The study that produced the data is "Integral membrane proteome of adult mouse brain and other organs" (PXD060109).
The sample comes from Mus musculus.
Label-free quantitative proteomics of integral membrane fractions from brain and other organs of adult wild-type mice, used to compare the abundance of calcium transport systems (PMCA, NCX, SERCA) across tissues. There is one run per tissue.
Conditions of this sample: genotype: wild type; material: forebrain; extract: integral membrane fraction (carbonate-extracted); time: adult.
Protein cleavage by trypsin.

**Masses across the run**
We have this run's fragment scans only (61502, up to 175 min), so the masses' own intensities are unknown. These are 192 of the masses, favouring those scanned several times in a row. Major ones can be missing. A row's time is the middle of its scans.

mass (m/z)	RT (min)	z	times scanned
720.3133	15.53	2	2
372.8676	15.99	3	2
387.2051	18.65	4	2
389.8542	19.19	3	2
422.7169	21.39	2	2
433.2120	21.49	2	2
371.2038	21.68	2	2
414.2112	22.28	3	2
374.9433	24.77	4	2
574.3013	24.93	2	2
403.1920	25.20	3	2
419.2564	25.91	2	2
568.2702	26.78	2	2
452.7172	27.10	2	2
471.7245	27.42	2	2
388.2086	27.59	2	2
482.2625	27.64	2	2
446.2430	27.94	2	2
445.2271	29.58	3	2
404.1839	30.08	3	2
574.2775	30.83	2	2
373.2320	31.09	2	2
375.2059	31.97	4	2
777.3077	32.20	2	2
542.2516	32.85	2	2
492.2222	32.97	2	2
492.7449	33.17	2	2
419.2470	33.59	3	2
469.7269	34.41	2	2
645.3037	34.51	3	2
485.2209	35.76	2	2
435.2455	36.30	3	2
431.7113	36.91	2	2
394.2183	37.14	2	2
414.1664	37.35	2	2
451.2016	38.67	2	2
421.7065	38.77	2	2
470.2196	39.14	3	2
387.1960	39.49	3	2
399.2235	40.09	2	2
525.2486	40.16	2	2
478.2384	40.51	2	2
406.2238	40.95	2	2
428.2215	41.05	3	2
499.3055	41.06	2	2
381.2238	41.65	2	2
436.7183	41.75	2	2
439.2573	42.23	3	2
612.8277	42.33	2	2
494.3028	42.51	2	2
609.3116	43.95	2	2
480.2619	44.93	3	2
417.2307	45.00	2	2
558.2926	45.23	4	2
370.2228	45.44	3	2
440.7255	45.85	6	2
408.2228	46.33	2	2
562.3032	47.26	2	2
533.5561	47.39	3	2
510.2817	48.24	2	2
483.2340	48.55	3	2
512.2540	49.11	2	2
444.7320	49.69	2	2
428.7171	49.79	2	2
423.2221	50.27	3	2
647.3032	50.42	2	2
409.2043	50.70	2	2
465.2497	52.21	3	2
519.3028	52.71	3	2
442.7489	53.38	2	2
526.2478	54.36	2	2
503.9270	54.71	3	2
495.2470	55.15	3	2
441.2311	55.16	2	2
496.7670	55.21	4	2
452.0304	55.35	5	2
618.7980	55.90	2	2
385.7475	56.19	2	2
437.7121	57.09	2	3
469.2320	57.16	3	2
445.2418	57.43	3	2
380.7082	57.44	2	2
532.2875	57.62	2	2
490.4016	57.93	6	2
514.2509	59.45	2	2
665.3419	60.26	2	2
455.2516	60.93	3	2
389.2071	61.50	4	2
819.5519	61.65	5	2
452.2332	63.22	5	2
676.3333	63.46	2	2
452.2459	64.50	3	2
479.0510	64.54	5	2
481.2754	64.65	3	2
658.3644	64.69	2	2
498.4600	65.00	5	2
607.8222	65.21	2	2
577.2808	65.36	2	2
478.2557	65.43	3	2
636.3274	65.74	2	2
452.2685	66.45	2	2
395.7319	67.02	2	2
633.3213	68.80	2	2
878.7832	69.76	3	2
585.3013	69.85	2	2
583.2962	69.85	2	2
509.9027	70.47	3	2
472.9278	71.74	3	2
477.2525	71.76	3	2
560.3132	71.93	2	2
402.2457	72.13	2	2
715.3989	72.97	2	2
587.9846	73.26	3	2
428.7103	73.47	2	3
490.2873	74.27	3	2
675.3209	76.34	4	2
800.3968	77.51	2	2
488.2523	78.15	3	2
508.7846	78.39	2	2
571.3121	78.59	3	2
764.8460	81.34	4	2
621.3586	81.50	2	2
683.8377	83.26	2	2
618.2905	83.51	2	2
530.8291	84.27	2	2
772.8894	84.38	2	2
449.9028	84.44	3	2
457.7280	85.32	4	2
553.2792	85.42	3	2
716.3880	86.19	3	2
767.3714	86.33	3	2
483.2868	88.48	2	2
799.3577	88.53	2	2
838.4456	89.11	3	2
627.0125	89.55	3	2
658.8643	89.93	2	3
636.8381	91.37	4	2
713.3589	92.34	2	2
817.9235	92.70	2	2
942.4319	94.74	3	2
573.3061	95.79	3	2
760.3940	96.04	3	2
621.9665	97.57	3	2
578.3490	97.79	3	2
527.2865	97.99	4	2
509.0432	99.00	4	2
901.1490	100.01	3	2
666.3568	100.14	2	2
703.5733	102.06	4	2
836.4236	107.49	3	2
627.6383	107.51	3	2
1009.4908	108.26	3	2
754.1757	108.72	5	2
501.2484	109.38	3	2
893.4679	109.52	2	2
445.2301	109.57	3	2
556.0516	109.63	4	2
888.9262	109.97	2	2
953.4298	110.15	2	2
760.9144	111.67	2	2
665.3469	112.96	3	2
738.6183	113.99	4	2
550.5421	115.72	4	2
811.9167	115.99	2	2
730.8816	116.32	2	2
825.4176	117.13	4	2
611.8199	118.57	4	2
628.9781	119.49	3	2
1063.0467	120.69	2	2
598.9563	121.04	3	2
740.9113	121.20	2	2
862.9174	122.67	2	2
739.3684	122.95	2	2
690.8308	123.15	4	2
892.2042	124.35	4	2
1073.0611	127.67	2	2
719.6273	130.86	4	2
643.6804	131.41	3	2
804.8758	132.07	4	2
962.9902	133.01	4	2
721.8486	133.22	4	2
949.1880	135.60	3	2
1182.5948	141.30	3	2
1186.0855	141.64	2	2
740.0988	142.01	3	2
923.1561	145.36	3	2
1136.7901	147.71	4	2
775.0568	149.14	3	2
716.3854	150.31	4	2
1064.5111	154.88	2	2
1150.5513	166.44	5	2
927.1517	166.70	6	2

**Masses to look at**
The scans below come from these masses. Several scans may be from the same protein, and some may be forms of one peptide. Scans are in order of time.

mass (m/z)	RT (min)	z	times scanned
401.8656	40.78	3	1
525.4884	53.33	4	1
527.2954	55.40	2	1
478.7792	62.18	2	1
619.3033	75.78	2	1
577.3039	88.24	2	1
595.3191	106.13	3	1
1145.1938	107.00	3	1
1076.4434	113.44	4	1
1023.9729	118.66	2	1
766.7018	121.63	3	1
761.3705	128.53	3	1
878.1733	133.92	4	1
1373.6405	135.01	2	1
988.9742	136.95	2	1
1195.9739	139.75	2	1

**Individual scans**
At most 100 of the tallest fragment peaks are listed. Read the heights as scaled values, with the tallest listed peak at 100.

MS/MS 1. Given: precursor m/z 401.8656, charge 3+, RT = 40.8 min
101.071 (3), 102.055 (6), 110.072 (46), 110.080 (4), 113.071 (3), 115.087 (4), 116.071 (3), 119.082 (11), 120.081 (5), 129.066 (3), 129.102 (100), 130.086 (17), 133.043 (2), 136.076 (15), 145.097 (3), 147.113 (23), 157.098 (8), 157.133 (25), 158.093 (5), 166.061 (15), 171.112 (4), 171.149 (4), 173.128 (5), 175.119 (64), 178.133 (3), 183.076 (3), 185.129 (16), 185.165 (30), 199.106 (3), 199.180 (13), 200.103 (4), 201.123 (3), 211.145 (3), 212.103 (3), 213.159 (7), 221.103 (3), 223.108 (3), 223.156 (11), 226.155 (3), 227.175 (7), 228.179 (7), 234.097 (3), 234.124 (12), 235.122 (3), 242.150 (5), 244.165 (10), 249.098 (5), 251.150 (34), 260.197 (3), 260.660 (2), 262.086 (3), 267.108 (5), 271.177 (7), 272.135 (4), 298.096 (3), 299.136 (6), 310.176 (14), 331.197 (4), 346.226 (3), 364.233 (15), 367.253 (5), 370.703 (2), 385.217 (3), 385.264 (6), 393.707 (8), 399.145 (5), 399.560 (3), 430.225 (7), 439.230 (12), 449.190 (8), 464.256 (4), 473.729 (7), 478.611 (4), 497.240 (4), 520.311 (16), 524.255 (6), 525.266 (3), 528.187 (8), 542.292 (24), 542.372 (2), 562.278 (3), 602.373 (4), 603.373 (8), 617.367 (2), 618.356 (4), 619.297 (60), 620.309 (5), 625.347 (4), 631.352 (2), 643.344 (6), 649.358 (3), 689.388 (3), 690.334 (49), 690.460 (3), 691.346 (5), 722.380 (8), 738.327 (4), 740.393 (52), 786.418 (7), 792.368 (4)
Rank 1: GVTC[Carbamidomethyl]HEPLYK (prob. 99%)
Protein: Contactin-associated protein 1 (Cntnap1, O54991)
Ion assignments:
mz,ion
102.06,imm(E)
110.07,imm(H)
129.10,a2
130.09,y1-NH3
133.04,imm(C(cam))
136.08,imm(Y)
147.11,y1
157.10,b2
260.66,y4++
310.18,y2
393.71,y6++
399.15,int. TC[Carbamidomethyl]H
473.73,y7++
520.31,y4
524.26,y8++
528.19,int. TC[Carbamidomethyl]HE
631.35,y5-H2O
649.36,y5
786.42,y6
Looks chimeric with: IAGLC[Carbamidomethyl]NR (2+), giving y1 175.12, b2 185.13, b3 242.15, y3 449.19, y4 562.28, y5 619.30, y6 690.33

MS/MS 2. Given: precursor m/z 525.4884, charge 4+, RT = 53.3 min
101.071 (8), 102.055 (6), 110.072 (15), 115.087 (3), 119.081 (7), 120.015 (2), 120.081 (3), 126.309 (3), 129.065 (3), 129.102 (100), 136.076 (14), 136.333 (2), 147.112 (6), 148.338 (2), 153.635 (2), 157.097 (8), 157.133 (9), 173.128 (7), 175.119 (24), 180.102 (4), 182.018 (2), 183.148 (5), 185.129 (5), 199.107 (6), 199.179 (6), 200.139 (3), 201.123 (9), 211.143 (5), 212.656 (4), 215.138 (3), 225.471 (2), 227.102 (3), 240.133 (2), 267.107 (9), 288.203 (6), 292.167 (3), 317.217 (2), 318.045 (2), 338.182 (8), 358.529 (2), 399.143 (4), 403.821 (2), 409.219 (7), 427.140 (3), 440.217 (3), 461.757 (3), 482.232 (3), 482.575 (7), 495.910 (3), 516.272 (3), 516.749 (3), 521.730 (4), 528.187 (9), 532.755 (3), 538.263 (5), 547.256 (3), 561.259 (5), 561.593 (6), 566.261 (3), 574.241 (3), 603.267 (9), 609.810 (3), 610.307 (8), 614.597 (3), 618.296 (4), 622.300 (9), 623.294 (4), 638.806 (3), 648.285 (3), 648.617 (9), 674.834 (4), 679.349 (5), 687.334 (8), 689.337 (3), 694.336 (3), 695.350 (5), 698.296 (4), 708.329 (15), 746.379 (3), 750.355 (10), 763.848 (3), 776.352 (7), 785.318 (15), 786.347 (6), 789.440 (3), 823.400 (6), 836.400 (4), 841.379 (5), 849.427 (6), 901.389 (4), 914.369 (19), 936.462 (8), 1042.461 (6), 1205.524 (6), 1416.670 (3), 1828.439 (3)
Compared with scan 1, this peptide measures about 895.35 Da heavier. Recurring here: scan 1's b2. Moved by the same mass, divided by the ion's charge: that scan's y1 to 1042.46 (y8 here), y2 to 1205.52 (y9 here), y4++ to 708.33 (y11++ here), y6++ to 841.38 (y13++ here).
Rank 1: GVTC[Carbamidomethyl]HEPLYKESC[Carbamidomethyl]EAYR (prob. 99%)
Protein: Contactin-associated protein 1 (Cntnap1, O54991)
Ion assignments:
mz,ion
102.06,imm(E)
110.07,imm(H)
129.10,a2
136.08,imm(Y)
157.10,b2
173.13,int. VT-CO
175.12,y1
183.15,int. PL-CO
199.11,int. EP-CO
201.12,int. VT
211.14,int. PL
227.10,int. EP
240.13,b3-H2O
267.11,int. HE
292.17,int. YK
338.18,y2
399.14,int. TC[Carbamidomethyl]H
409.22,y3
427.14,int. C[Carbamidomethyl]HE
521.73,y8++
528.19,int. TC[Carbamidomethyl]HE
538.26,y4
561.26,y13+++
561.59,y13+++ iso1
603.27,y9++
614.60,y14+++
648.29,y15+++
698.30,y5
708.33,y11++
763.85,y12-H2O++
785.32,y6
841.38,y13++
914.37,y7
1042.46,y8
1205.52,y9

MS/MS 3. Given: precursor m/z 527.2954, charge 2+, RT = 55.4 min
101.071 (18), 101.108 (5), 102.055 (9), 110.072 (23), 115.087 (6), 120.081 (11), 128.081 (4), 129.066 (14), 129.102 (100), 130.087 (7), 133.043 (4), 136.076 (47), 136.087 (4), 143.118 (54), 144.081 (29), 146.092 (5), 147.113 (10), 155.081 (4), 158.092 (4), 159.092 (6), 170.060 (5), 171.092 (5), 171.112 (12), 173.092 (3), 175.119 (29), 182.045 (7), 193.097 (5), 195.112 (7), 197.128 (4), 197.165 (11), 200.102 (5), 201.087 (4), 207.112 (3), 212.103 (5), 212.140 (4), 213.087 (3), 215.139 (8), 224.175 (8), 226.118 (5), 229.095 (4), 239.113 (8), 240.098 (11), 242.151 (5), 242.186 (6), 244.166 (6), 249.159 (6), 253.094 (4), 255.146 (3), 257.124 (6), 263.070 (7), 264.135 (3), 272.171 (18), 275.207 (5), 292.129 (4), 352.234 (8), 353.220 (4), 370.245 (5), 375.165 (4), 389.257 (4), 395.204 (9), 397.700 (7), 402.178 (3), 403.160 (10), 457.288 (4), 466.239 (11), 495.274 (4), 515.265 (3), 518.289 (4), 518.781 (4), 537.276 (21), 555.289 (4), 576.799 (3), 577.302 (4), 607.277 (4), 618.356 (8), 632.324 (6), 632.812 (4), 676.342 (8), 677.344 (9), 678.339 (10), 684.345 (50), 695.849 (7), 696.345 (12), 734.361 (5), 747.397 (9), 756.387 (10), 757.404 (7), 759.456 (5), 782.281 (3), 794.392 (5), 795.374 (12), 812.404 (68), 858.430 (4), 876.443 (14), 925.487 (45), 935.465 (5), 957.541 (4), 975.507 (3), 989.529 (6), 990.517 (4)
Rank 1: KLQFAAGYR (prob. 99%)
Protein: Contactin-associated protein 1 (Cntnap1, O54991)
Ion assignments:
mz,ion
101.07,imm(Q)
101.11,a1
120.08,imm(F)
136.08,imm(Y)
158.09,y1-NH3
175.12,y1
200.10,int. AAG
224.18,b2-H2O
242.19,b2
292.13,int. AGY
352.23,b3-H2O
353.22,b3-NH3
370.25,b3
395.20,y3
466.24,y4
518.29,p-H2O++
518.78,p-NH3++
537.28,y5
684.35,y6
795.37,y7-NH3
812.40,y7
925.49,y8

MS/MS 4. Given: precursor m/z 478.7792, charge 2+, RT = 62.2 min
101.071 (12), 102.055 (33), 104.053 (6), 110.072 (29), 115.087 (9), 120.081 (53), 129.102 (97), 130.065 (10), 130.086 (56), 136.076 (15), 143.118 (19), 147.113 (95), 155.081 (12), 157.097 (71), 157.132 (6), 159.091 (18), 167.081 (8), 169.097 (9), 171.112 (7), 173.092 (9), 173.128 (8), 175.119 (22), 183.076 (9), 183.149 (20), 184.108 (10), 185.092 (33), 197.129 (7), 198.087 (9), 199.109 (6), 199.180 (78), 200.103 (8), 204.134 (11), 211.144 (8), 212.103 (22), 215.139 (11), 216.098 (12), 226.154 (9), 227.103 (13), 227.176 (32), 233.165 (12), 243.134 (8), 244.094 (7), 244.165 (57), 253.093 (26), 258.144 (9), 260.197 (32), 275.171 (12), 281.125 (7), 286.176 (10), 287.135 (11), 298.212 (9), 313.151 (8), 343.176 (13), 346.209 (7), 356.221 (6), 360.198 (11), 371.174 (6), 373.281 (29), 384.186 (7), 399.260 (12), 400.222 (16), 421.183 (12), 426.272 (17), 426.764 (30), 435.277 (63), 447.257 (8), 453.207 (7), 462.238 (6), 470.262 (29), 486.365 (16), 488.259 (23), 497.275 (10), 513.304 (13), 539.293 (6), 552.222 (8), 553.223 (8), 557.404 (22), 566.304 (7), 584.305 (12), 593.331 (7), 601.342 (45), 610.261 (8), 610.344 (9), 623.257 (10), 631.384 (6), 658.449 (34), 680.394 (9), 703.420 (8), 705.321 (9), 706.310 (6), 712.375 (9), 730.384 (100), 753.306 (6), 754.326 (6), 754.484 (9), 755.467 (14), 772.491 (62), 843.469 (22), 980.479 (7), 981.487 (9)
Rank 1: LLELQNAR (prob. 90%)
Protein: Threonine--tRNA ligase, mitochondrial (Tars2, Q3UQ84)
Ion assignments:
mz,ion
101.07,imm(Q)
102.06,imm(E)
175.12,y1
199.18,a2
227.18,b2
343.18,y3-NH3
356.22,b3
360.20,y3
470.26,p-NH3++
488.26,y4
601.34,y5
712.38,y6-H2O
730.38,y6
843.47,y7
Looks chimeric with: SPNTAILIK (2+), giving y1 147.11, b2 185.09, y2 260.20, y3 373.28, y4 486.37, y5 557.40, b6 584.31, y6 658.45, y7 772.49

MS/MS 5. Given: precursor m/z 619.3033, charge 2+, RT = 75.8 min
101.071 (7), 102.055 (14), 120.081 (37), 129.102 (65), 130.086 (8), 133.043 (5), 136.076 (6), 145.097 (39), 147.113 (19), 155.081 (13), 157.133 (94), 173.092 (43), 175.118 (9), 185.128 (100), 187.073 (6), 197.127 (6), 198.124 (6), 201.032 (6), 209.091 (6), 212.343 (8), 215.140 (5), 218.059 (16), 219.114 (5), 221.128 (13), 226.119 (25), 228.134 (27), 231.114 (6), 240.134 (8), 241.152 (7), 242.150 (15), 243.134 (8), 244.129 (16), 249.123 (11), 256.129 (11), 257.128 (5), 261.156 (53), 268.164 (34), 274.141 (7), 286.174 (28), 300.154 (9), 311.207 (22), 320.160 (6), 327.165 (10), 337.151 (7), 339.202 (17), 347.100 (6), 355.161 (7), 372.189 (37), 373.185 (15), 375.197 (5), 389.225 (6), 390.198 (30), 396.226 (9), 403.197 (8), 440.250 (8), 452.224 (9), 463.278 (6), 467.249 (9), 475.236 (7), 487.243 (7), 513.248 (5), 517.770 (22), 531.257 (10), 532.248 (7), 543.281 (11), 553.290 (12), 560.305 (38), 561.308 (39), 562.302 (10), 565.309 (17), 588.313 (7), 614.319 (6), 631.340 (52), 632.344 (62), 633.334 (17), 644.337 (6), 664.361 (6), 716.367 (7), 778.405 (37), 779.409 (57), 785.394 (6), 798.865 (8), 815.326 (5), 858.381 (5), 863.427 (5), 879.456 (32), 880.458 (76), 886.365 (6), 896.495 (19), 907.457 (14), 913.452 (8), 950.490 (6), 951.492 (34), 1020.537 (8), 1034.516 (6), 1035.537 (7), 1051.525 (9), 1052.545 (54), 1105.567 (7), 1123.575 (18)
Rank 1: GC[Carbamidomethyl]IENVIYNR (prob. 90%)
Protein: Contactin-associated protein 1 (Cntnap1, O54991)
Ion assignments:
mz,ion
102.06,imm(E)
133.04,imm(C(cam))
136.08,imm(Y)
175.12,y1
218.06,b2
452.22,y3
565.31,y4
778.41,y6
907.46,y7
1020.54,y8
Looks chimeric with: LATATFAGIENK (2+), giving y1 147.11, b2 185.13, y2 261.16, b3 286.17, y3 390.20, y5 560.31, y6 631.34, y8 879.46, y9 950.49

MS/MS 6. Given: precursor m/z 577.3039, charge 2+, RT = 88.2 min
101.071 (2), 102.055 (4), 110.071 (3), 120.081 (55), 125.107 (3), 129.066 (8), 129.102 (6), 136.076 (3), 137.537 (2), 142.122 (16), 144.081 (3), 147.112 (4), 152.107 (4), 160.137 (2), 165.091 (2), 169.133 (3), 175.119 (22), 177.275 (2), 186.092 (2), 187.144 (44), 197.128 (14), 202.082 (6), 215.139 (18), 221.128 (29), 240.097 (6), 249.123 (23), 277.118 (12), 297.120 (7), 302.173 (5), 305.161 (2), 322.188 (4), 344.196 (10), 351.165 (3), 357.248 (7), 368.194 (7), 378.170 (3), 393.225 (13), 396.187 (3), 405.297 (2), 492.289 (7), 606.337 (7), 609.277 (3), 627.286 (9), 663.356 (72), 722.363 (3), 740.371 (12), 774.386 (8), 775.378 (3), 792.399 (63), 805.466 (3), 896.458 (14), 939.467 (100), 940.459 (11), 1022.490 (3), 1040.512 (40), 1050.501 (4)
Rank 1: ITFEGNVAFR (prob. 99%)
Protein: Contactin-associated protein 1 (Cntnap1, O54991)
Ion assignments:
mz,ion
102.06,imm(E)
120.08,imm(F)
175.12,y1
187.14,a2
197.13,b2-H2O
215.14,b2
221.13,int. TF-CO
249.12,int. TF
277.12,int. FE
305.16,y2-NH3
322.19,y2
344.20,b3-H2O
393.23,y3
492.29,y4
606.34,y5
663.36,y6
774.39,y7-H2O
775.38,y7-NH3
792.40,y7
939.47,y8
1040.51,y9

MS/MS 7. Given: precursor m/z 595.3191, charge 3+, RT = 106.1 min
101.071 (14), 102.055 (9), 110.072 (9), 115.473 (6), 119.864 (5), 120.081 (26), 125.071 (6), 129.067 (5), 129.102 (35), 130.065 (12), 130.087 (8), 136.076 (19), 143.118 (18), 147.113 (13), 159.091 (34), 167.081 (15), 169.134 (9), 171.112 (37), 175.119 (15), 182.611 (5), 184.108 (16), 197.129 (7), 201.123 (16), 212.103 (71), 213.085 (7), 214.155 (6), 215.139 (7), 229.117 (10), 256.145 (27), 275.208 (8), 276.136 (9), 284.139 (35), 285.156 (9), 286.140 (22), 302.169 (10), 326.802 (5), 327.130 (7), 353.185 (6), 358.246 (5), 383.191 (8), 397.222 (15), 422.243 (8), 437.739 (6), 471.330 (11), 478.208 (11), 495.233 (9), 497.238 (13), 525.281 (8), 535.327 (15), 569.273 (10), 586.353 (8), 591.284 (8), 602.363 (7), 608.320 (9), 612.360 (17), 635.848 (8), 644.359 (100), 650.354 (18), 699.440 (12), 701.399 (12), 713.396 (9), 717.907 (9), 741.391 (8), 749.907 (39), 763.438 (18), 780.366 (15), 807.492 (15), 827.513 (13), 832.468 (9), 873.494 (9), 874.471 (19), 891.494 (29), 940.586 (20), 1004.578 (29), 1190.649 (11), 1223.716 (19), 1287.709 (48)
Rank 1: IGDPNPWLQIDLM[Oxidation]KK (prob. 99%)
Protein: Contactin-associated protein 1 (Cntnap1, O54991)
Ion assignments:
mz,ion
101.07,imm(Q)
129.10,y1-H2O
130.09,y1-NH3
143.12,a2
147.11,y1
159.09,imm(W)
171.11,b2
184.11,int. PN-CO
201.12,int. ID-CO
212.10,int. PN
213.09,int. DP
229.12,int. ID
256.15,int. PW-CO
275.21,y2
276.14,int. M[Oxidation]K
284.14,int. PW
286.14,b3
327.13,int. DPN
358.25,y3-CH4SO
383.19,b4
397.22,int. PWL
422.24,y3
437.74,y7-NH3++
471.33,y4-CH4SO
495.23,int. PNPW
497.24,b5
525.28,int. PWLQ
535.33,y4
586.35,y5-CH4SO
608.32,int. PNPWL
612.36,y10-CH4SO++
635.85,y10-NH3++
644.36,y10++
650.35,y5
699.44,y6-CH4SO
717.91,y12-CH4SO++
741.39,y12-NH3++
749.91,y12++
763.44,y6
780.37,b7
874.47,y7-NH3
891.49,y7
940.59,y8-CH4SO
1004.58,y8
1190.65,y9
1223.72,y10-CH4SO
1287.71,y10

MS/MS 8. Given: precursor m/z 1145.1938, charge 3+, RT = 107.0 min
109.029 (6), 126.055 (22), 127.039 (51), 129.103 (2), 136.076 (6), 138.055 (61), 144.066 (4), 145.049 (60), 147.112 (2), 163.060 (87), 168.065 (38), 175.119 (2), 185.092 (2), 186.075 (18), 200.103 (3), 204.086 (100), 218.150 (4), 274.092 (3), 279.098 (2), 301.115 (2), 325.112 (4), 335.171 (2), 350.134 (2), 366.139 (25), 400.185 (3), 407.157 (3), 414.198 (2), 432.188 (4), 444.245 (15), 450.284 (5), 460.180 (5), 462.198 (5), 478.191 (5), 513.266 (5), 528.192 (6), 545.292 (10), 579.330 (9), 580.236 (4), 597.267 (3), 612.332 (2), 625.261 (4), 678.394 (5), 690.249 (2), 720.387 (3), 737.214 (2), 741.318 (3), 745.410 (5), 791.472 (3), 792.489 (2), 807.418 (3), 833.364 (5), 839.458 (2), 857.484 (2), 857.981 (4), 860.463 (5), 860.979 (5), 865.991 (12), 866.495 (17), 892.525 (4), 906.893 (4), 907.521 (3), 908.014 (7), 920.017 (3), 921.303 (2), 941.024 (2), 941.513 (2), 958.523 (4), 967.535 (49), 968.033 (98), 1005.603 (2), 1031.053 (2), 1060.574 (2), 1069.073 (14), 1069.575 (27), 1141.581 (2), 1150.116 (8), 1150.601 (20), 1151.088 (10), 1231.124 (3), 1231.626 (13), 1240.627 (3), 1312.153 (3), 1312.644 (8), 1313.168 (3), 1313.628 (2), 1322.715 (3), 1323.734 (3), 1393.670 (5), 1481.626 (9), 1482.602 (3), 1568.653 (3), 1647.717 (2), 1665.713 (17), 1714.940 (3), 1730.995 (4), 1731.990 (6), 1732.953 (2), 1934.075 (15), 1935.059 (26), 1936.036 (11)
Rank 1: VDGQLVN[Glycan:HexNAc2Hex8]LTLVEFRK (prob. 90%)
Protein: Contactin-associated protein 1 (Cntnap1, O54991)
Ion assignments:
mz,ion
129.10,y1-H2O
138.06,ox HexNAc fragment
144.07,ox HexNAc fragment
147.11,y1
168.07,ox HexNAc-2H2O
186.08,ox HexNAc-H2O
204.09,ox HexNAc
301.12,int. DGQ
366.14,ox HexHexNAc
400.19,b4
414.20,int. DGQL
450.28,y3
513.27,b5
528.19,ox Hex2HexNAc
579.33,y4
612.33,b6
678.39,y5
791.47,y6
839.46,b8
865.99,Y0++
866.50,Y0++ iso1
892.53,y7
967.54,Y1++
968.03,Y1++ iso1
1005.60,y8
1069.07,Y2++
1069.58,Y2++ iso1
1150.12,Y3++
1231.12,Y4++
1312.15,Y5++
1312.64,Y5++ iso1
1731.00,Y0
1731.99,Y0 iso1
1934.08,Y1

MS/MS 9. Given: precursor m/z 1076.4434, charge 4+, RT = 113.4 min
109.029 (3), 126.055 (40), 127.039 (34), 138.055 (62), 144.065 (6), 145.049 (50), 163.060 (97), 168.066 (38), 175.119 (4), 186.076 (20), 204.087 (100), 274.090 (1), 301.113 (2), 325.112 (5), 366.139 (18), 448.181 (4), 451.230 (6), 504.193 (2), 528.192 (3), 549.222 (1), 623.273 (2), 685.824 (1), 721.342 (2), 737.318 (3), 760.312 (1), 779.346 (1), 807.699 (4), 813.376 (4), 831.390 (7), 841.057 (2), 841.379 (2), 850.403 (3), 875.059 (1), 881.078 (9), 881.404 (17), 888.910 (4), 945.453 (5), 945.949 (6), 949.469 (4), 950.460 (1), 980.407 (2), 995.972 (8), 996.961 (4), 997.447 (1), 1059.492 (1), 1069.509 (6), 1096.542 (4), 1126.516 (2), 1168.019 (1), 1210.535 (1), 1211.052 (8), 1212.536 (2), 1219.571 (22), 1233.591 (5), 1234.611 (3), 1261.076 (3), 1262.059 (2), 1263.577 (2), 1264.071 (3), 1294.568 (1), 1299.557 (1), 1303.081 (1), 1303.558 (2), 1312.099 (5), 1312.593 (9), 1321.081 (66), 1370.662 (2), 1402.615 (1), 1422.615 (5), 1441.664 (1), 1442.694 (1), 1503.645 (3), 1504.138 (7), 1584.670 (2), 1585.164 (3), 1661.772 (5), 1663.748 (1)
Rank 1: DAN[Glycan:HexNAc2Hex9]FTLDGYAHHFVLNGDFER (prob. 90%)
Protein: Contactin-associated protein 1 (Cntnap1, O54991)
Ion assignments:
mz,ion
138.06,ox HexNAc fragment
144.07,ox HexNAc fragment
168.07,ox HexNAc-2H2O
175.12,y1
186.08,ox HexNAc-H2O
204.09,ox HexNAc
301.11,b3
366.14,ox HexHexNAc
448.18,b4
451.23,y3
528.19,ox Hex2HexNAc
549.22,b5
623.27,y5
685.82,y11++
721.34,y12++
737.32,y6
760.31,b7-NH3
813.38,Y0+++
831.39,y14++
850.40,y7
881.08,Y1+++
888.91,y15++
945.45,y16++
945.95,y16++ iso1
949.47,y8
980.41,b9-NH3
995.97,y17++
1059.49,b19-NH3++
1069.51,y18++
1096.54,y9
1126.52,y19++
1219.57,Y0++
1233.59,y10
1321.08,Y1++
1370.66,y11
1422.62,Y2++
1503.65,Y3++
1504.14,Y3++ iso1
1584.67,Y4++
1585.16,Y4++ iso1
1661.77,y14

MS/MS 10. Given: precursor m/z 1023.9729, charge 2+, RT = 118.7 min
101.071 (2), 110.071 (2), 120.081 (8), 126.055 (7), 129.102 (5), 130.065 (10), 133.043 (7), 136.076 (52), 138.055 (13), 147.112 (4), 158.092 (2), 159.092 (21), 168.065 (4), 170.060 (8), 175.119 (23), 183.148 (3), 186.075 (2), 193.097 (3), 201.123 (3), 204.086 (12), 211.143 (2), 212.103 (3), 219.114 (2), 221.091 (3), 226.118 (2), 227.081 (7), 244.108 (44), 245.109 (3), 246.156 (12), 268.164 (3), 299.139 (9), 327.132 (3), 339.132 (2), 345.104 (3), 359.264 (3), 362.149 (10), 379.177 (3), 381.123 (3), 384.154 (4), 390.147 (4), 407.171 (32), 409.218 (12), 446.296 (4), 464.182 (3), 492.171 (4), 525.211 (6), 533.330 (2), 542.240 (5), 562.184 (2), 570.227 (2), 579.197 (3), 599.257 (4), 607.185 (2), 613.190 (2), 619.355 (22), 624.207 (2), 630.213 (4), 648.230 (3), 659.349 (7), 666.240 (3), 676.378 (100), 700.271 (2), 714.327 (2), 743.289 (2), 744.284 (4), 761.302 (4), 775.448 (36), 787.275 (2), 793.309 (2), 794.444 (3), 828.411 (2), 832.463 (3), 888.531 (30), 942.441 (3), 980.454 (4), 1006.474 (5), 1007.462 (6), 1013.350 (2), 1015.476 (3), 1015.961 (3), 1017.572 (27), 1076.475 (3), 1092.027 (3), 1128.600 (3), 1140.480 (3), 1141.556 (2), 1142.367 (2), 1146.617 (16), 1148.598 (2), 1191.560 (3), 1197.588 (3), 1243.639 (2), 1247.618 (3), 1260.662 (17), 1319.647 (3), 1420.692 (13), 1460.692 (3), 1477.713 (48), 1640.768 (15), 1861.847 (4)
Rank 1: WGYYGC[Carbamidomethyl]NEELVGPLYAR (prob. 99%)
Protein: Contactin-associated protein 1 (Cntnap1, O54991)
Ion assignments:
mz,ion
133.04,imm(C(cam))
136.08,imm(Y)
158.09,y1-NH3
159.09,imm(W)
175.12,y1
183.15,int. PL-CO
193.10,int. GY-CO
211.14,int. PL
221.09,int. GY
244.11,b2
245.11,b2 iso1
246.16,y2
268.16,int. GPL
299.14,int. YY-CO
327.13,int. YY
379.18,a3
381.12,int. YGC[Carbamidomethyl]
384.15,int. GYY
407.17,b3
409.22,y3
619.36,y5
659.35,y6-NH3
676.38,y6
775.45,y7
888.53,y8
1013.35,b8-NH3
1017.57,y9
1128.60,y10-H2O
1146.62,y10
1243.64,y11-NH3
1260.66,y11
1420.69,y12
1460.69,y13-NH3
1477.71,y13
1640.77,y14

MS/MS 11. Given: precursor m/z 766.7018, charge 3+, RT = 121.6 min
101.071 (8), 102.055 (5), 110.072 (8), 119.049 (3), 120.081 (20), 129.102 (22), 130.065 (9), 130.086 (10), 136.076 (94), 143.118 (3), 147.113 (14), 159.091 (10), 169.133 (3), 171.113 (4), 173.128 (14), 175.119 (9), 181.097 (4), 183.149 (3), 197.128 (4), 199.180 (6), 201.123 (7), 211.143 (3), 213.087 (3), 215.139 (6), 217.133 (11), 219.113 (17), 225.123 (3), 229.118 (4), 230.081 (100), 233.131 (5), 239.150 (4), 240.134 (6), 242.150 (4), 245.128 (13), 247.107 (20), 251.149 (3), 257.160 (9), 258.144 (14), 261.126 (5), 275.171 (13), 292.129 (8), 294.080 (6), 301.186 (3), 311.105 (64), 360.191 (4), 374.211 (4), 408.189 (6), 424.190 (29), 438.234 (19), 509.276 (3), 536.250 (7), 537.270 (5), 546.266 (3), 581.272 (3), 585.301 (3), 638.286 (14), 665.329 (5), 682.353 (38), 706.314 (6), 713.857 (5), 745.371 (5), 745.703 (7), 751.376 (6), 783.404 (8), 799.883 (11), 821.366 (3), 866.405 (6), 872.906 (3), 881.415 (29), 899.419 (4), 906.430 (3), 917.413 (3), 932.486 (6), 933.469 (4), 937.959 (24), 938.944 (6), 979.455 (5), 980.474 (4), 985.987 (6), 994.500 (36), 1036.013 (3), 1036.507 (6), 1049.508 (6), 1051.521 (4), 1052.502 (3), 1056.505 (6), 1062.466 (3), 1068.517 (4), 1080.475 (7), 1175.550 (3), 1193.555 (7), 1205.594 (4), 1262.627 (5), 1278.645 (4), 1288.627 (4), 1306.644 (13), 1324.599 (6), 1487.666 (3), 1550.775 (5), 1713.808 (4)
Rank 1: YM[Oxidation]LLYGDRVDSWTPFYQK (prob. 99%)
Protein: Contactin-associated protein 1 (Cntnap1, O54991)
Ion assignments:
mz,ion
101.07,imm(Q)
120.08,imm(F)
129.10,y1-H2O
130.09,y1-NH3
136.08,imm(Y)
147.11,y1
159.09,imm(W)
217.13,int. PF-CO
233.13,int. M[Oxidation]L-CO
245.13,int. PF
247.11,b2-CH4SO
257.16,y2-H2O
258.14,y2-NH3
261.13,int. M[Oxidation]L
275.17,y2
292.13,int. YQ
311.11,b2
360.19,b3-CH4SO
374.21,int. M[Oxidation]LL
408.19,int. PFY
424.19,b3
438.23,y3
509.28,a4
536.25,int. PFYQ
537.27,b4
585.30,y4
665.33,y5-NH3
682.35,y5
713.86,y11++
745.37,p-CH4SO+++
745.70,p-CH4SO+++ iso1
783.40,y6
799.88,y13++
872.91,y14-NH3++
881.42,y14++
937.96,y15++
985.99,y16-NH3++
994.50,y16++
1056.51,y8
1713.81,b14

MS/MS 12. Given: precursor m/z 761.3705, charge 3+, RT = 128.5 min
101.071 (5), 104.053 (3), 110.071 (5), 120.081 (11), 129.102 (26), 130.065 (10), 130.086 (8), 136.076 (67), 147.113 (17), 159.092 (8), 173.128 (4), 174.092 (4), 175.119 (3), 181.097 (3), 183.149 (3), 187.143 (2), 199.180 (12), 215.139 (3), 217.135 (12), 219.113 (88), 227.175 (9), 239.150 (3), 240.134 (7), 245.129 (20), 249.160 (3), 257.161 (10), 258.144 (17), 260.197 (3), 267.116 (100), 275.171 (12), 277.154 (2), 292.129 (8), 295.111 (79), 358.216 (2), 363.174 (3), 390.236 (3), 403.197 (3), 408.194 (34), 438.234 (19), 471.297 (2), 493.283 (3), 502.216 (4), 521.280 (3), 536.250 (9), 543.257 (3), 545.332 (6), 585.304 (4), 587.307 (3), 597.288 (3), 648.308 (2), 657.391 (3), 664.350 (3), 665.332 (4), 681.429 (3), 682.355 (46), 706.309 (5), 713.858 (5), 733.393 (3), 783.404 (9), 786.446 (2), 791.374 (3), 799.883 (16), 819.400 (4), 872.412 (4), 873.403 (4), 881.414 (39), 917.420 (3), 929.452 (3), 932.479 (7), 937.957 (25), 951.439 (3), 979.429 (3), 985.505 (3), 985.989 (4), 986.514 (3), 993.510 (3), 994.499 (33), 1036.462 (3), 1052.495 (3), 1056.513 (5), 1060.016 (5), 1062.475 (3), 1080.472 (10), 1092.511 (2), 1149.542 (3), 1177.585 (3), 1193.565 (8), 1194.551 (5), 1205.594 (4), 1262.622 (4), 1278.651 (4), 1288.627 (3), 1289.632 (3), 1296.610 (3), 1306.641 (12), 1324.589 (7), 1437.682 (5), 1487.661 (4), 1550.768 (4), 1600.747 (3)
Relative to scan 11, this peptide measures about 15.99 Da lighter. Shared peaks include scan 11's y5, y6, y8, y11++, y13++, y14++, y15++ and y16++. Moved by the same mass: scan 11's b2 to 295.11, b3 to 408.19, b4 to 521.28.
Rank 1: YMLLYGDRVDSWTPFYQK (prob. 99%)
Protein: Contactin-associated protein 1 (Cntnap1, O54991)
Ion assignments:
mz,ion
101.07,imm(Q)
104.05,imm(M)
120.08,imm(F)
129.10,y1-H2O
130.09,y1-NH3
136.08,imm(Y)
147.11,y1
159.09,imm(W)
199.18,int. LL-CO
217.14,int. PF-CO
227.18,int. LL
245.13,int. PF
249.16,int. LY-CO
257.16,y2-H2O
258.14,y2-NH3
267.12,a2
275.17,y2
277.15,int. LY
292.13,int. YQ
295.11,b2
358.22,int. MLL
390.24,int. LLY
408.19,b3
438.23,y3
493.28,a4
521.28,b4
536.25,int. PFYQ
585.30,y4
648.31,b11-H2O++
665.33,y5-NH3
682.36,y5
713.86,y11++
783.40,y6
791.37,y13-NH3++
799.88,y13++
872.41,y14-H2O++
881.41,y14++
929.45,y15-NH3++
937.96,y15++
985.99,y16-NH3++
994.50,y16++
1056.51,y8
1060.02,y17++
1600.75,b13

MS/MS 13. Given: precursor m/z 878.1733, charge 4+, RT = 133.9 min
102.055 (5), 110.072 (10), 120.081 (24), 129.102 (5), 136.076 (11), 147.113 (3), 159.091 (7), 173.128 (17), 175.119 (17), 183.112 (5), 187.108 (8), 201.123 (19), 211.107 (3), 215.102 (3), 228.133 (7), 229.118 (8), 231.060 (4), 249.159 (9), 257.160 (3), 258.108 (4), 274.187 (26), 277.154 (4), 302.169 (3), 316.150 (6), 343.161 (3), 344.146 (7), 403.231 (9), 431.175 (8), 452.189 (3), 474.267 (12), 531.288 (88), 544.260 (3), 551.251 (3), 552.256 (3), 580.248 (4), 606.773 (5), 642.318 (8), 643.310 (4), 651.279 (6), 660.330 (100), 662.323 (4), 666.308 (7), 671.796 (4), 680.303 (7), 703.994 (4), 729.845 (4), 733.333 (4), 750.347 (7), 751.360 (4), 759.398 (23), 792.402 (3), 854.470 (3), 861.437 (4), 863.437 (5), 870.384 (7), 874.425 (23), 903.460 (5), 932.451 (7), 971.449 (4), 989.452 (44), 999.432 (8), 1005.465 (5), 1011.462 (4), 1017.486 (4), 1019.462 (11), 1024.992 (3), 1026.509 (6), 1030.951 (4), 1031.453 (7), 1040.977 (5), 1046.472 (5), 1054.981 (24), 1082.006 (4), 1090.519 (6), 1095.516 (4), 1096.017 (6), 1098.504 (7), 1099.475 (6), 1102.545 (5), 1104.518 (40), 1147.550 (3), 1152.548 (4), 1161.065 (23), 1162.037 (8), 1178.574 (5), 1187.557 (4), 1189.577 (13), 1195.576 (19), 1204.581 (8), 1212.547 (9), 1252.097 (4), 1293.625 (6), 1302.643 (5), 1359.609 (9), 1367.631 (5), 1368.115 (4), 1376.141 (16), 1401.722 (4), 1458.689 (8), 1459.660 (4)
Rank 1: LNDGFWHEVNFVAQENHAVISIDDVEGAEVR (prob. 99%)
Protein: Contactin-associated protein 1 (Cntnap1, O54991)
Ion assignments:
mz,ion
102.06,imm(E)
110.07,imm(H)
120.08,imm(F)
159.09,imm(W)
173.13,int. IS-CO
175.12,y1
183.11,int. IS-H2O
187.11,int. DV-CO
201.12,int. IS
211.11,b2-NH3
215.10,int. DV
228.13,b2
229.12,int. EV
231.06,int. DD
257.16,y2-NH3
258.11,int. QE
274.19,y2
316.15,int. SID
343.16,b3
344.15,int. IDD
403.23,y3
431.18,int. SIDD
452.19,int. ENHA
474.27,y4
531.29,y5
552.26,int. WHEV
606.77,b10++
642.32,y6-H2O
643.31,y6-NH3
660.33,y6
671.80,b11-NH3++
680.30,b11++
729.85,b12++
733.33,b6
759.40,y7
870.38,b7
874.43,y8
971.45,y9-H2O
989.45,y9
999.43,b8
1017.49,y19-H2O++
1019.46,b17++
1026.51,y19++
1046.47,b18-NH3++
1054.98,b18++
1095.52,b19-H2O++
1096.02,b19-NH3++
1098.50,b9
1102.55,y10
1104.52,b19++
1152.55,b20-NH3++
1161.07,b20++
1189.58,y11
1195.58,b21-H2O++
1204.58,b21++
1212.55,b10
1252.10,b22-H2O++
1302.64,y12
1359.61,b11
1367.63,b24-NH3++
1376.14,b24++
1401.72,y13
1458.69,b12

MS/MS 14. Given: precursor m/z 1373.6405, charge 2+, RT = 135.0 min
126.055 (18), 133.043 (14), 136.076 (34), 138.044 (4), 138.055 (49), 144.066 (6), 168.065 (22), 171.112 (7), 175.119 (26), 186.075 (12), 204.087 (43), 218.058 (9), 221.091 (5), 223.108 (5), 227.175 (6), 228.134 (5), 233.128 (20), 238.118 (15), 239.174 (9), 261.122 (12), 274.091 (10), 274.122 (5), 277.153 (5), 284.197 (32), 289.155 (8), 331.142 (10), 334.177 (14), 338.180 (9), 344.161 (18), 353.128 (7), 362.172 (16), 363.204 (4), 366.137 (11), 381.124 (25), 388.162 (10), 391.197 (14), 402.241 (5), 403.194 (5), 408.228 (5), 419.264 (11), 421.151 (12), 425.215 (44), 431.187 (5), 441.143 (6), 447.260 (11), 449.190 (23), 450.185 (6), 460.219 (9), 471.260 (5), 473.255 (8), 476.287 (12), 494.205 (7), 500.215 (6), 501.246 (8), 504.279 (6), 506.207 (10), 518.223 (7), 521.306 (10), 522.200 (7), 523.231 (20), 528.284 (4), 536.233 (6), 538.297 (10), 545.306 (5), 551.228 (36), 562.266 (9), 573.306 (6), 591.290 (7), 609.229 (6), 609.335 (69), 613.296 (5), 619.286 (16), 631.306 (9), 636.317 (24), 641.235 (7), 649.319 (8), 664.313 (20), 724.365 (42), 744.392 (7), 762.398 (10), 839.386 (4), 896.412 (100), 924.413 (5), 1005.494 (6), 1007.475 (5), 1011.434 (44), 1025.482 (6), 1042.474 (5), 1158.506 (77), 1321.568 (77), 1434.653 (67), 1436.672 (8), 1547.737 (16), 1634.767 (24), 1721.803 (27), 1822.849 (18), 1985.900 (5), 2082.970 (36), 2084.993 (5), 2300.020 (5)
Rank 1: LGIYGC[Carbamidomethyl]PYTSSILYFDGDDAISYR (prob. 99%)
Protein: Contactin-associated protein 1 (Cntnap1, O54991)
Ion assignments:
mz,ion
133.04,imm(C(cam))
136.08,imm(Y)
171.11,b2
175.12,y1
218.06,int. GC[Carbamidomethyl]
221.09,int. YG
227.18,int. IL
233.13,int. PY-CO
261.12,int. PY
277.15,int. IY
284.20,b3
334.18,int. GIY
338.18,y2
344.16,int. PYT-H2O
362.17,int. PYT
381.12,int. YGC[Carbamidomethyl]
391.20,int. GIYG
419.26,a4
421.15,int. C[Carbamidomethyl]PY
425.22,y3
447.26,b4
476.29,a5
494.21,int. IYGC[Carbamidomethyl]
504.28,b5
522.20,int. C[Carbamidomethyl]PYT
536.23,int. PYTSS
538.30,y4
609.34,y5
636.32,a6
649.32,int. PYTSSI
664.31,b6
724.37,y6
839.39,y7
896.41,y8
1007.48,b9-H2O
1011.43,y9
1025.48,b9
1158.51,y10
1321.57,y11
1434.65,y12
1547.74,y13
1634.77,y14
1721.80,y15
1822.85,y16
1985.90,y17
2082.97,y18
2300.02,y20

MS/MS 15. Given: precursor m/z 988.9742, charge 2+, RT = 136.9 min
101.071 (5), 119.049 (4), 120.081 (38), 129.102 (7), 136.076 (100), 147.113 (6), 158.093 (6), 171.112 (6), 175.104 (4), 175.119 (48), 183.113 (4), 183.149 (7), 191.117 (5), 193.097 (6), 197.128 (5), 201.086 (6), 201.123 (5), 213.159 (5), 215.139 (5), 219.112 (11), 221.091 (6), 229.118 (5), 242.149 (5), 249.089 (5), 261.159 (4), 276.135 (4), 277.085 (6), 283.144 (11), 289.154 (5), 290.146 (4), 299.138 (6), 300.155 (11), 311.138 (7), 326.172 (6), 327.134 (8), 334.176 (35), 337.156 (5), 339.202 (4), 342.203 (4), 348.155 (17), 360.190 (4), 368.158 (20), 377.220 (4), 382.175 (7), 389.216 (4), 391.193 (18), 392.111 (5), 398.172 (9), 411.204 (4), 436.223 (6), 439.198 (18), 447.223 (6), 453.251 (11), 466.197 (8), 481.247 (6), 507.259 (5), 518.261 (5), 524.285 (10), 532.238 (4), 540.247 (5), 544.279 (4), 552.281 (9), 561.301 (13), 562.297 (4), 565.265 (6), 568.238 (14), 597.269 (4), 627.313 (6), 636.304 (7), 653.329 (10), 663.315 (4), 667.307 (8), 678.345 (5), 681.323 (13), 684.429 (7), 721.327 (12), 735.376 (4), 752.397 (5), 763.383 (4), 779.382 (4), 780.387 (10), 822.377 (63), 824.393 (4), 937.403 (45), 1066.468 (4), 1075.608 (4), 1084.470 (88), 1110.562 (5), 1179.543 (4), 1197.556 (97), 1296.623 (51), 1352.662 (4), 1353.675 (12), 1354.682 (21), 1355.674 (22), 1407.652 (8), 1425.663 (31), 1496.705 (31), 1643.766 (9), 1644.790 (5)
Rank 1: LGYFAEVLFDTC[Carbamidomethyl]GITDR (prob. 99%)
Protein: Contactin-associated protein 1 (Cntnap1, O54991)
Ion assignments:
mz,ion
120.08,imm(F)
136.08,imm(Y)
158.09,y1-NH3
171.11,b2
175.12,y1
191.12,int. FA-CO
193.10,int. GY-CO
197.13,int. IT-H2O
201.09,int. AE
201.12,int. EV-CO
213.16,int. VL
215.14,int. IT
219.11,int. FA
221.09,int. GY
229.12,int. EV
261.16,int. LF
283.14,int. YF-CO
290.15,y2
300.16,int. AEV
311.14,int. YF
334.18,b3
342.20,int. EVL
348.16,int. FAE
368.16,int. GYF
382.18,int. YFA
391.19,y3
439.20,int. GYFA
447.22,int. FAEV
453.25,a4
481.25,b4
524.29,a5
552.28,b5
561.30,y5
653.33,a6
663.32,b6-H2O
681.32,b6
721.33,y6
752.40,a7
780.39,b7
822.38,y7
937.40,y8
1066.47,y9-H2O
1084.47,y9
1179.54,y10-H2O
1197.56,y10
1296.62,y11
1407.65,y12-H2O
1425.66,y12
1496.71,y13
1643.77,y14

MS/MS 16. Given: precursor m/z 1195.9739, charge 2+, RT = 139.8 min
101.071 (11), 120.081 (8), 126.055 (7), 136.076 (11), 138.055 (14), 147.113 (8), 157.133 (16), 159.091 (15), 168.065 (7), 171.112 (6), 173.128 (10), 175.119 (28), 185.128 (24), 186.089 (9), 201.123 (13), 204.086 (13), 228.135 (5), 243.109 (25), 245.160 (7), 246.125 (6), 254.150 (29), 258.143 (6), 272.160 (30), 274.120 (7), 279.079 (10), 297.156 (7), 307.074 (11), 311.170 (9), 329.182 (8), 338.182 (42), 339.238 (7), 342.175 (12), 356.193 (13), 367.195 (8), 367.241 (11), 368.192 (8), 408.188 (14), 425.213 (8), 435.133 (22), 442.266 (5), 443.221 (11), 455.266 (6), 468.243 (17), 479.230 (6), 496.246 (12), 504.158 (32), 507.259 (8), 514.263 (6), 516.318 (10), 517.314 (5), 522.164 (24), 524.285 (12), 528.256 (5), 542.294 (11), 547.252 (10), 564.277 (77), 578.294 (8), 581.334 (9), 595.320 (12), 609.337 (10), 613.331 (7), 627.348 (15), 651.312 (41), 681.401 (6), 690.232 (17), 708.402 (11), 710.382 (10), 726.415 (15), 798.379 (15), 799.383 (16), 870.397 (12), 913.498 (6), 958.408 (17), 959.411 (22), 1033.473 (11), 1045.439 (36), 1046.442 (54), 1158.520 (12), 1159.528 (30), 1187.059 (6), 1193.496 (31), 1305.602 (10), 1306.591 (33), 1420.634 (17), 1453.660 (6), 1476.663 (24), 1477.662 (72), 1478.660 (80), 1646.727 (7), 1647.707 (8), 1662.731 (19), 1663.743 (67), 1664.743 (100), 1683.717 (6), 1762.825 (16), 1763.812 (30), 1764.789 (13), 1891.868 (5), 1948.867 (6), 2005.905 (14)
Rank 1: C[Pyro-carbamidomethyl]YQSWDDFIC[Carbamidomethyl]YC[Carbamidomethyl]ELTGYK (prob. 75%)
Protein: Contactin-associated protein 1 (Cntnap1, O54991), if the peptide is right
Ion assignments:
mz,ion
101.07,imm(Q)
120.08,imm(F)
136.08,imm(Y)
147.11,y1
159.09,imm(W)
279.08,a2
307.07,b2
367.20,y3
435.13,b3
468.24,y4
504.16,b4-H2O
522.16,b4
581.33,y5
690.23,b5-H2O
710.38,y6
870.40,y7
1033.47,y8
1193.50,y9
1306.59,y10
1453.66,y11
1683.72,y13

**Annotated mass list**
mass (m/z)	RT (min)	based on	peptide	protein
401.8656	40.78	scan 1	GVTC[Carbamidomethyl]HEPLYK	Cntnap1
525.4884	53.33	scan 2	GVTC[Carbamidomethyl]HEPLYKESC[Carbamidomethyl]EAYR	Cntnap1
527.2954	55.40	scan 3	KLQFAAGYR	Cntnap1
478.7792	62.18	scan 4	LLELQNAR	Tars2
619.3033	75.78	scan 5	GC[Carbamidomethyl]IENVIYNR	Cntnap1
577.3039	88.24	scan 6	ITFEGNVAFR	Cntnap1
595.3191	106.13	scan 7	IGDPNPWLQIDLM[Oxidation]KK	Cntnap1
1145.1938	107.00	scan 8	VDGQLVN[Glycan:HexNAc2Hex8]LTLVEFRK	Cntnap1
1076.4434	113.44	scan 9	DAN[Glycan:HexNAc2Hex9]FTLDGYAHHFVLNGDFER	Cntnap1
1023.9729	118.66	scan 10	WGYYGC[Carbamidomethyl]NEELVGPLYAR	Cntnap1
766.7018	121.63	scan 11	YM[Oxidation]LLYGDRVDSWTPFYQK	Cntnap1
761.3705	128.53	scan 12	YMLLYGDRVDSWTPFYQK	Cntnap1
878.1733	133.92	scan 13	LNDGFWHEVNFVAQENHAVISIDDVEGAEVR	Cntnap1
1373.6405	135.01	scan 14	LGIYGC[Carbamidomethyl]PYTSSILYFDGDDAISYR	Cntnap1
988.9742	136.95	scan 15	LGYFAEVLFDTC[Carbamidomethyl]GITDR	Cntnap1
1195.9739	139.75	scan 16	C[Pyro-carbamidomethyl]YQSWDDFIC[Carbamidomethyl]YC[Carbamidomethyl]ELTGYK (uncertain)	Cntnap1, if the peptide is right

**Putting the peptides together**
- Scans 1, 2, 3, 5, 6, 7, 8, 9, 10, 11, 12, 13, 14 and 15: 13 peptides of Contactin-associated protein 1 (Cntnap1, O54991). These scans cover residues 21-37, 66-80, 101-118, 164-187, 275-295, 323-332, 346-355, 431-470, 513-544 and 574-590 of its 1385 residues. Scan 16 may belong here too.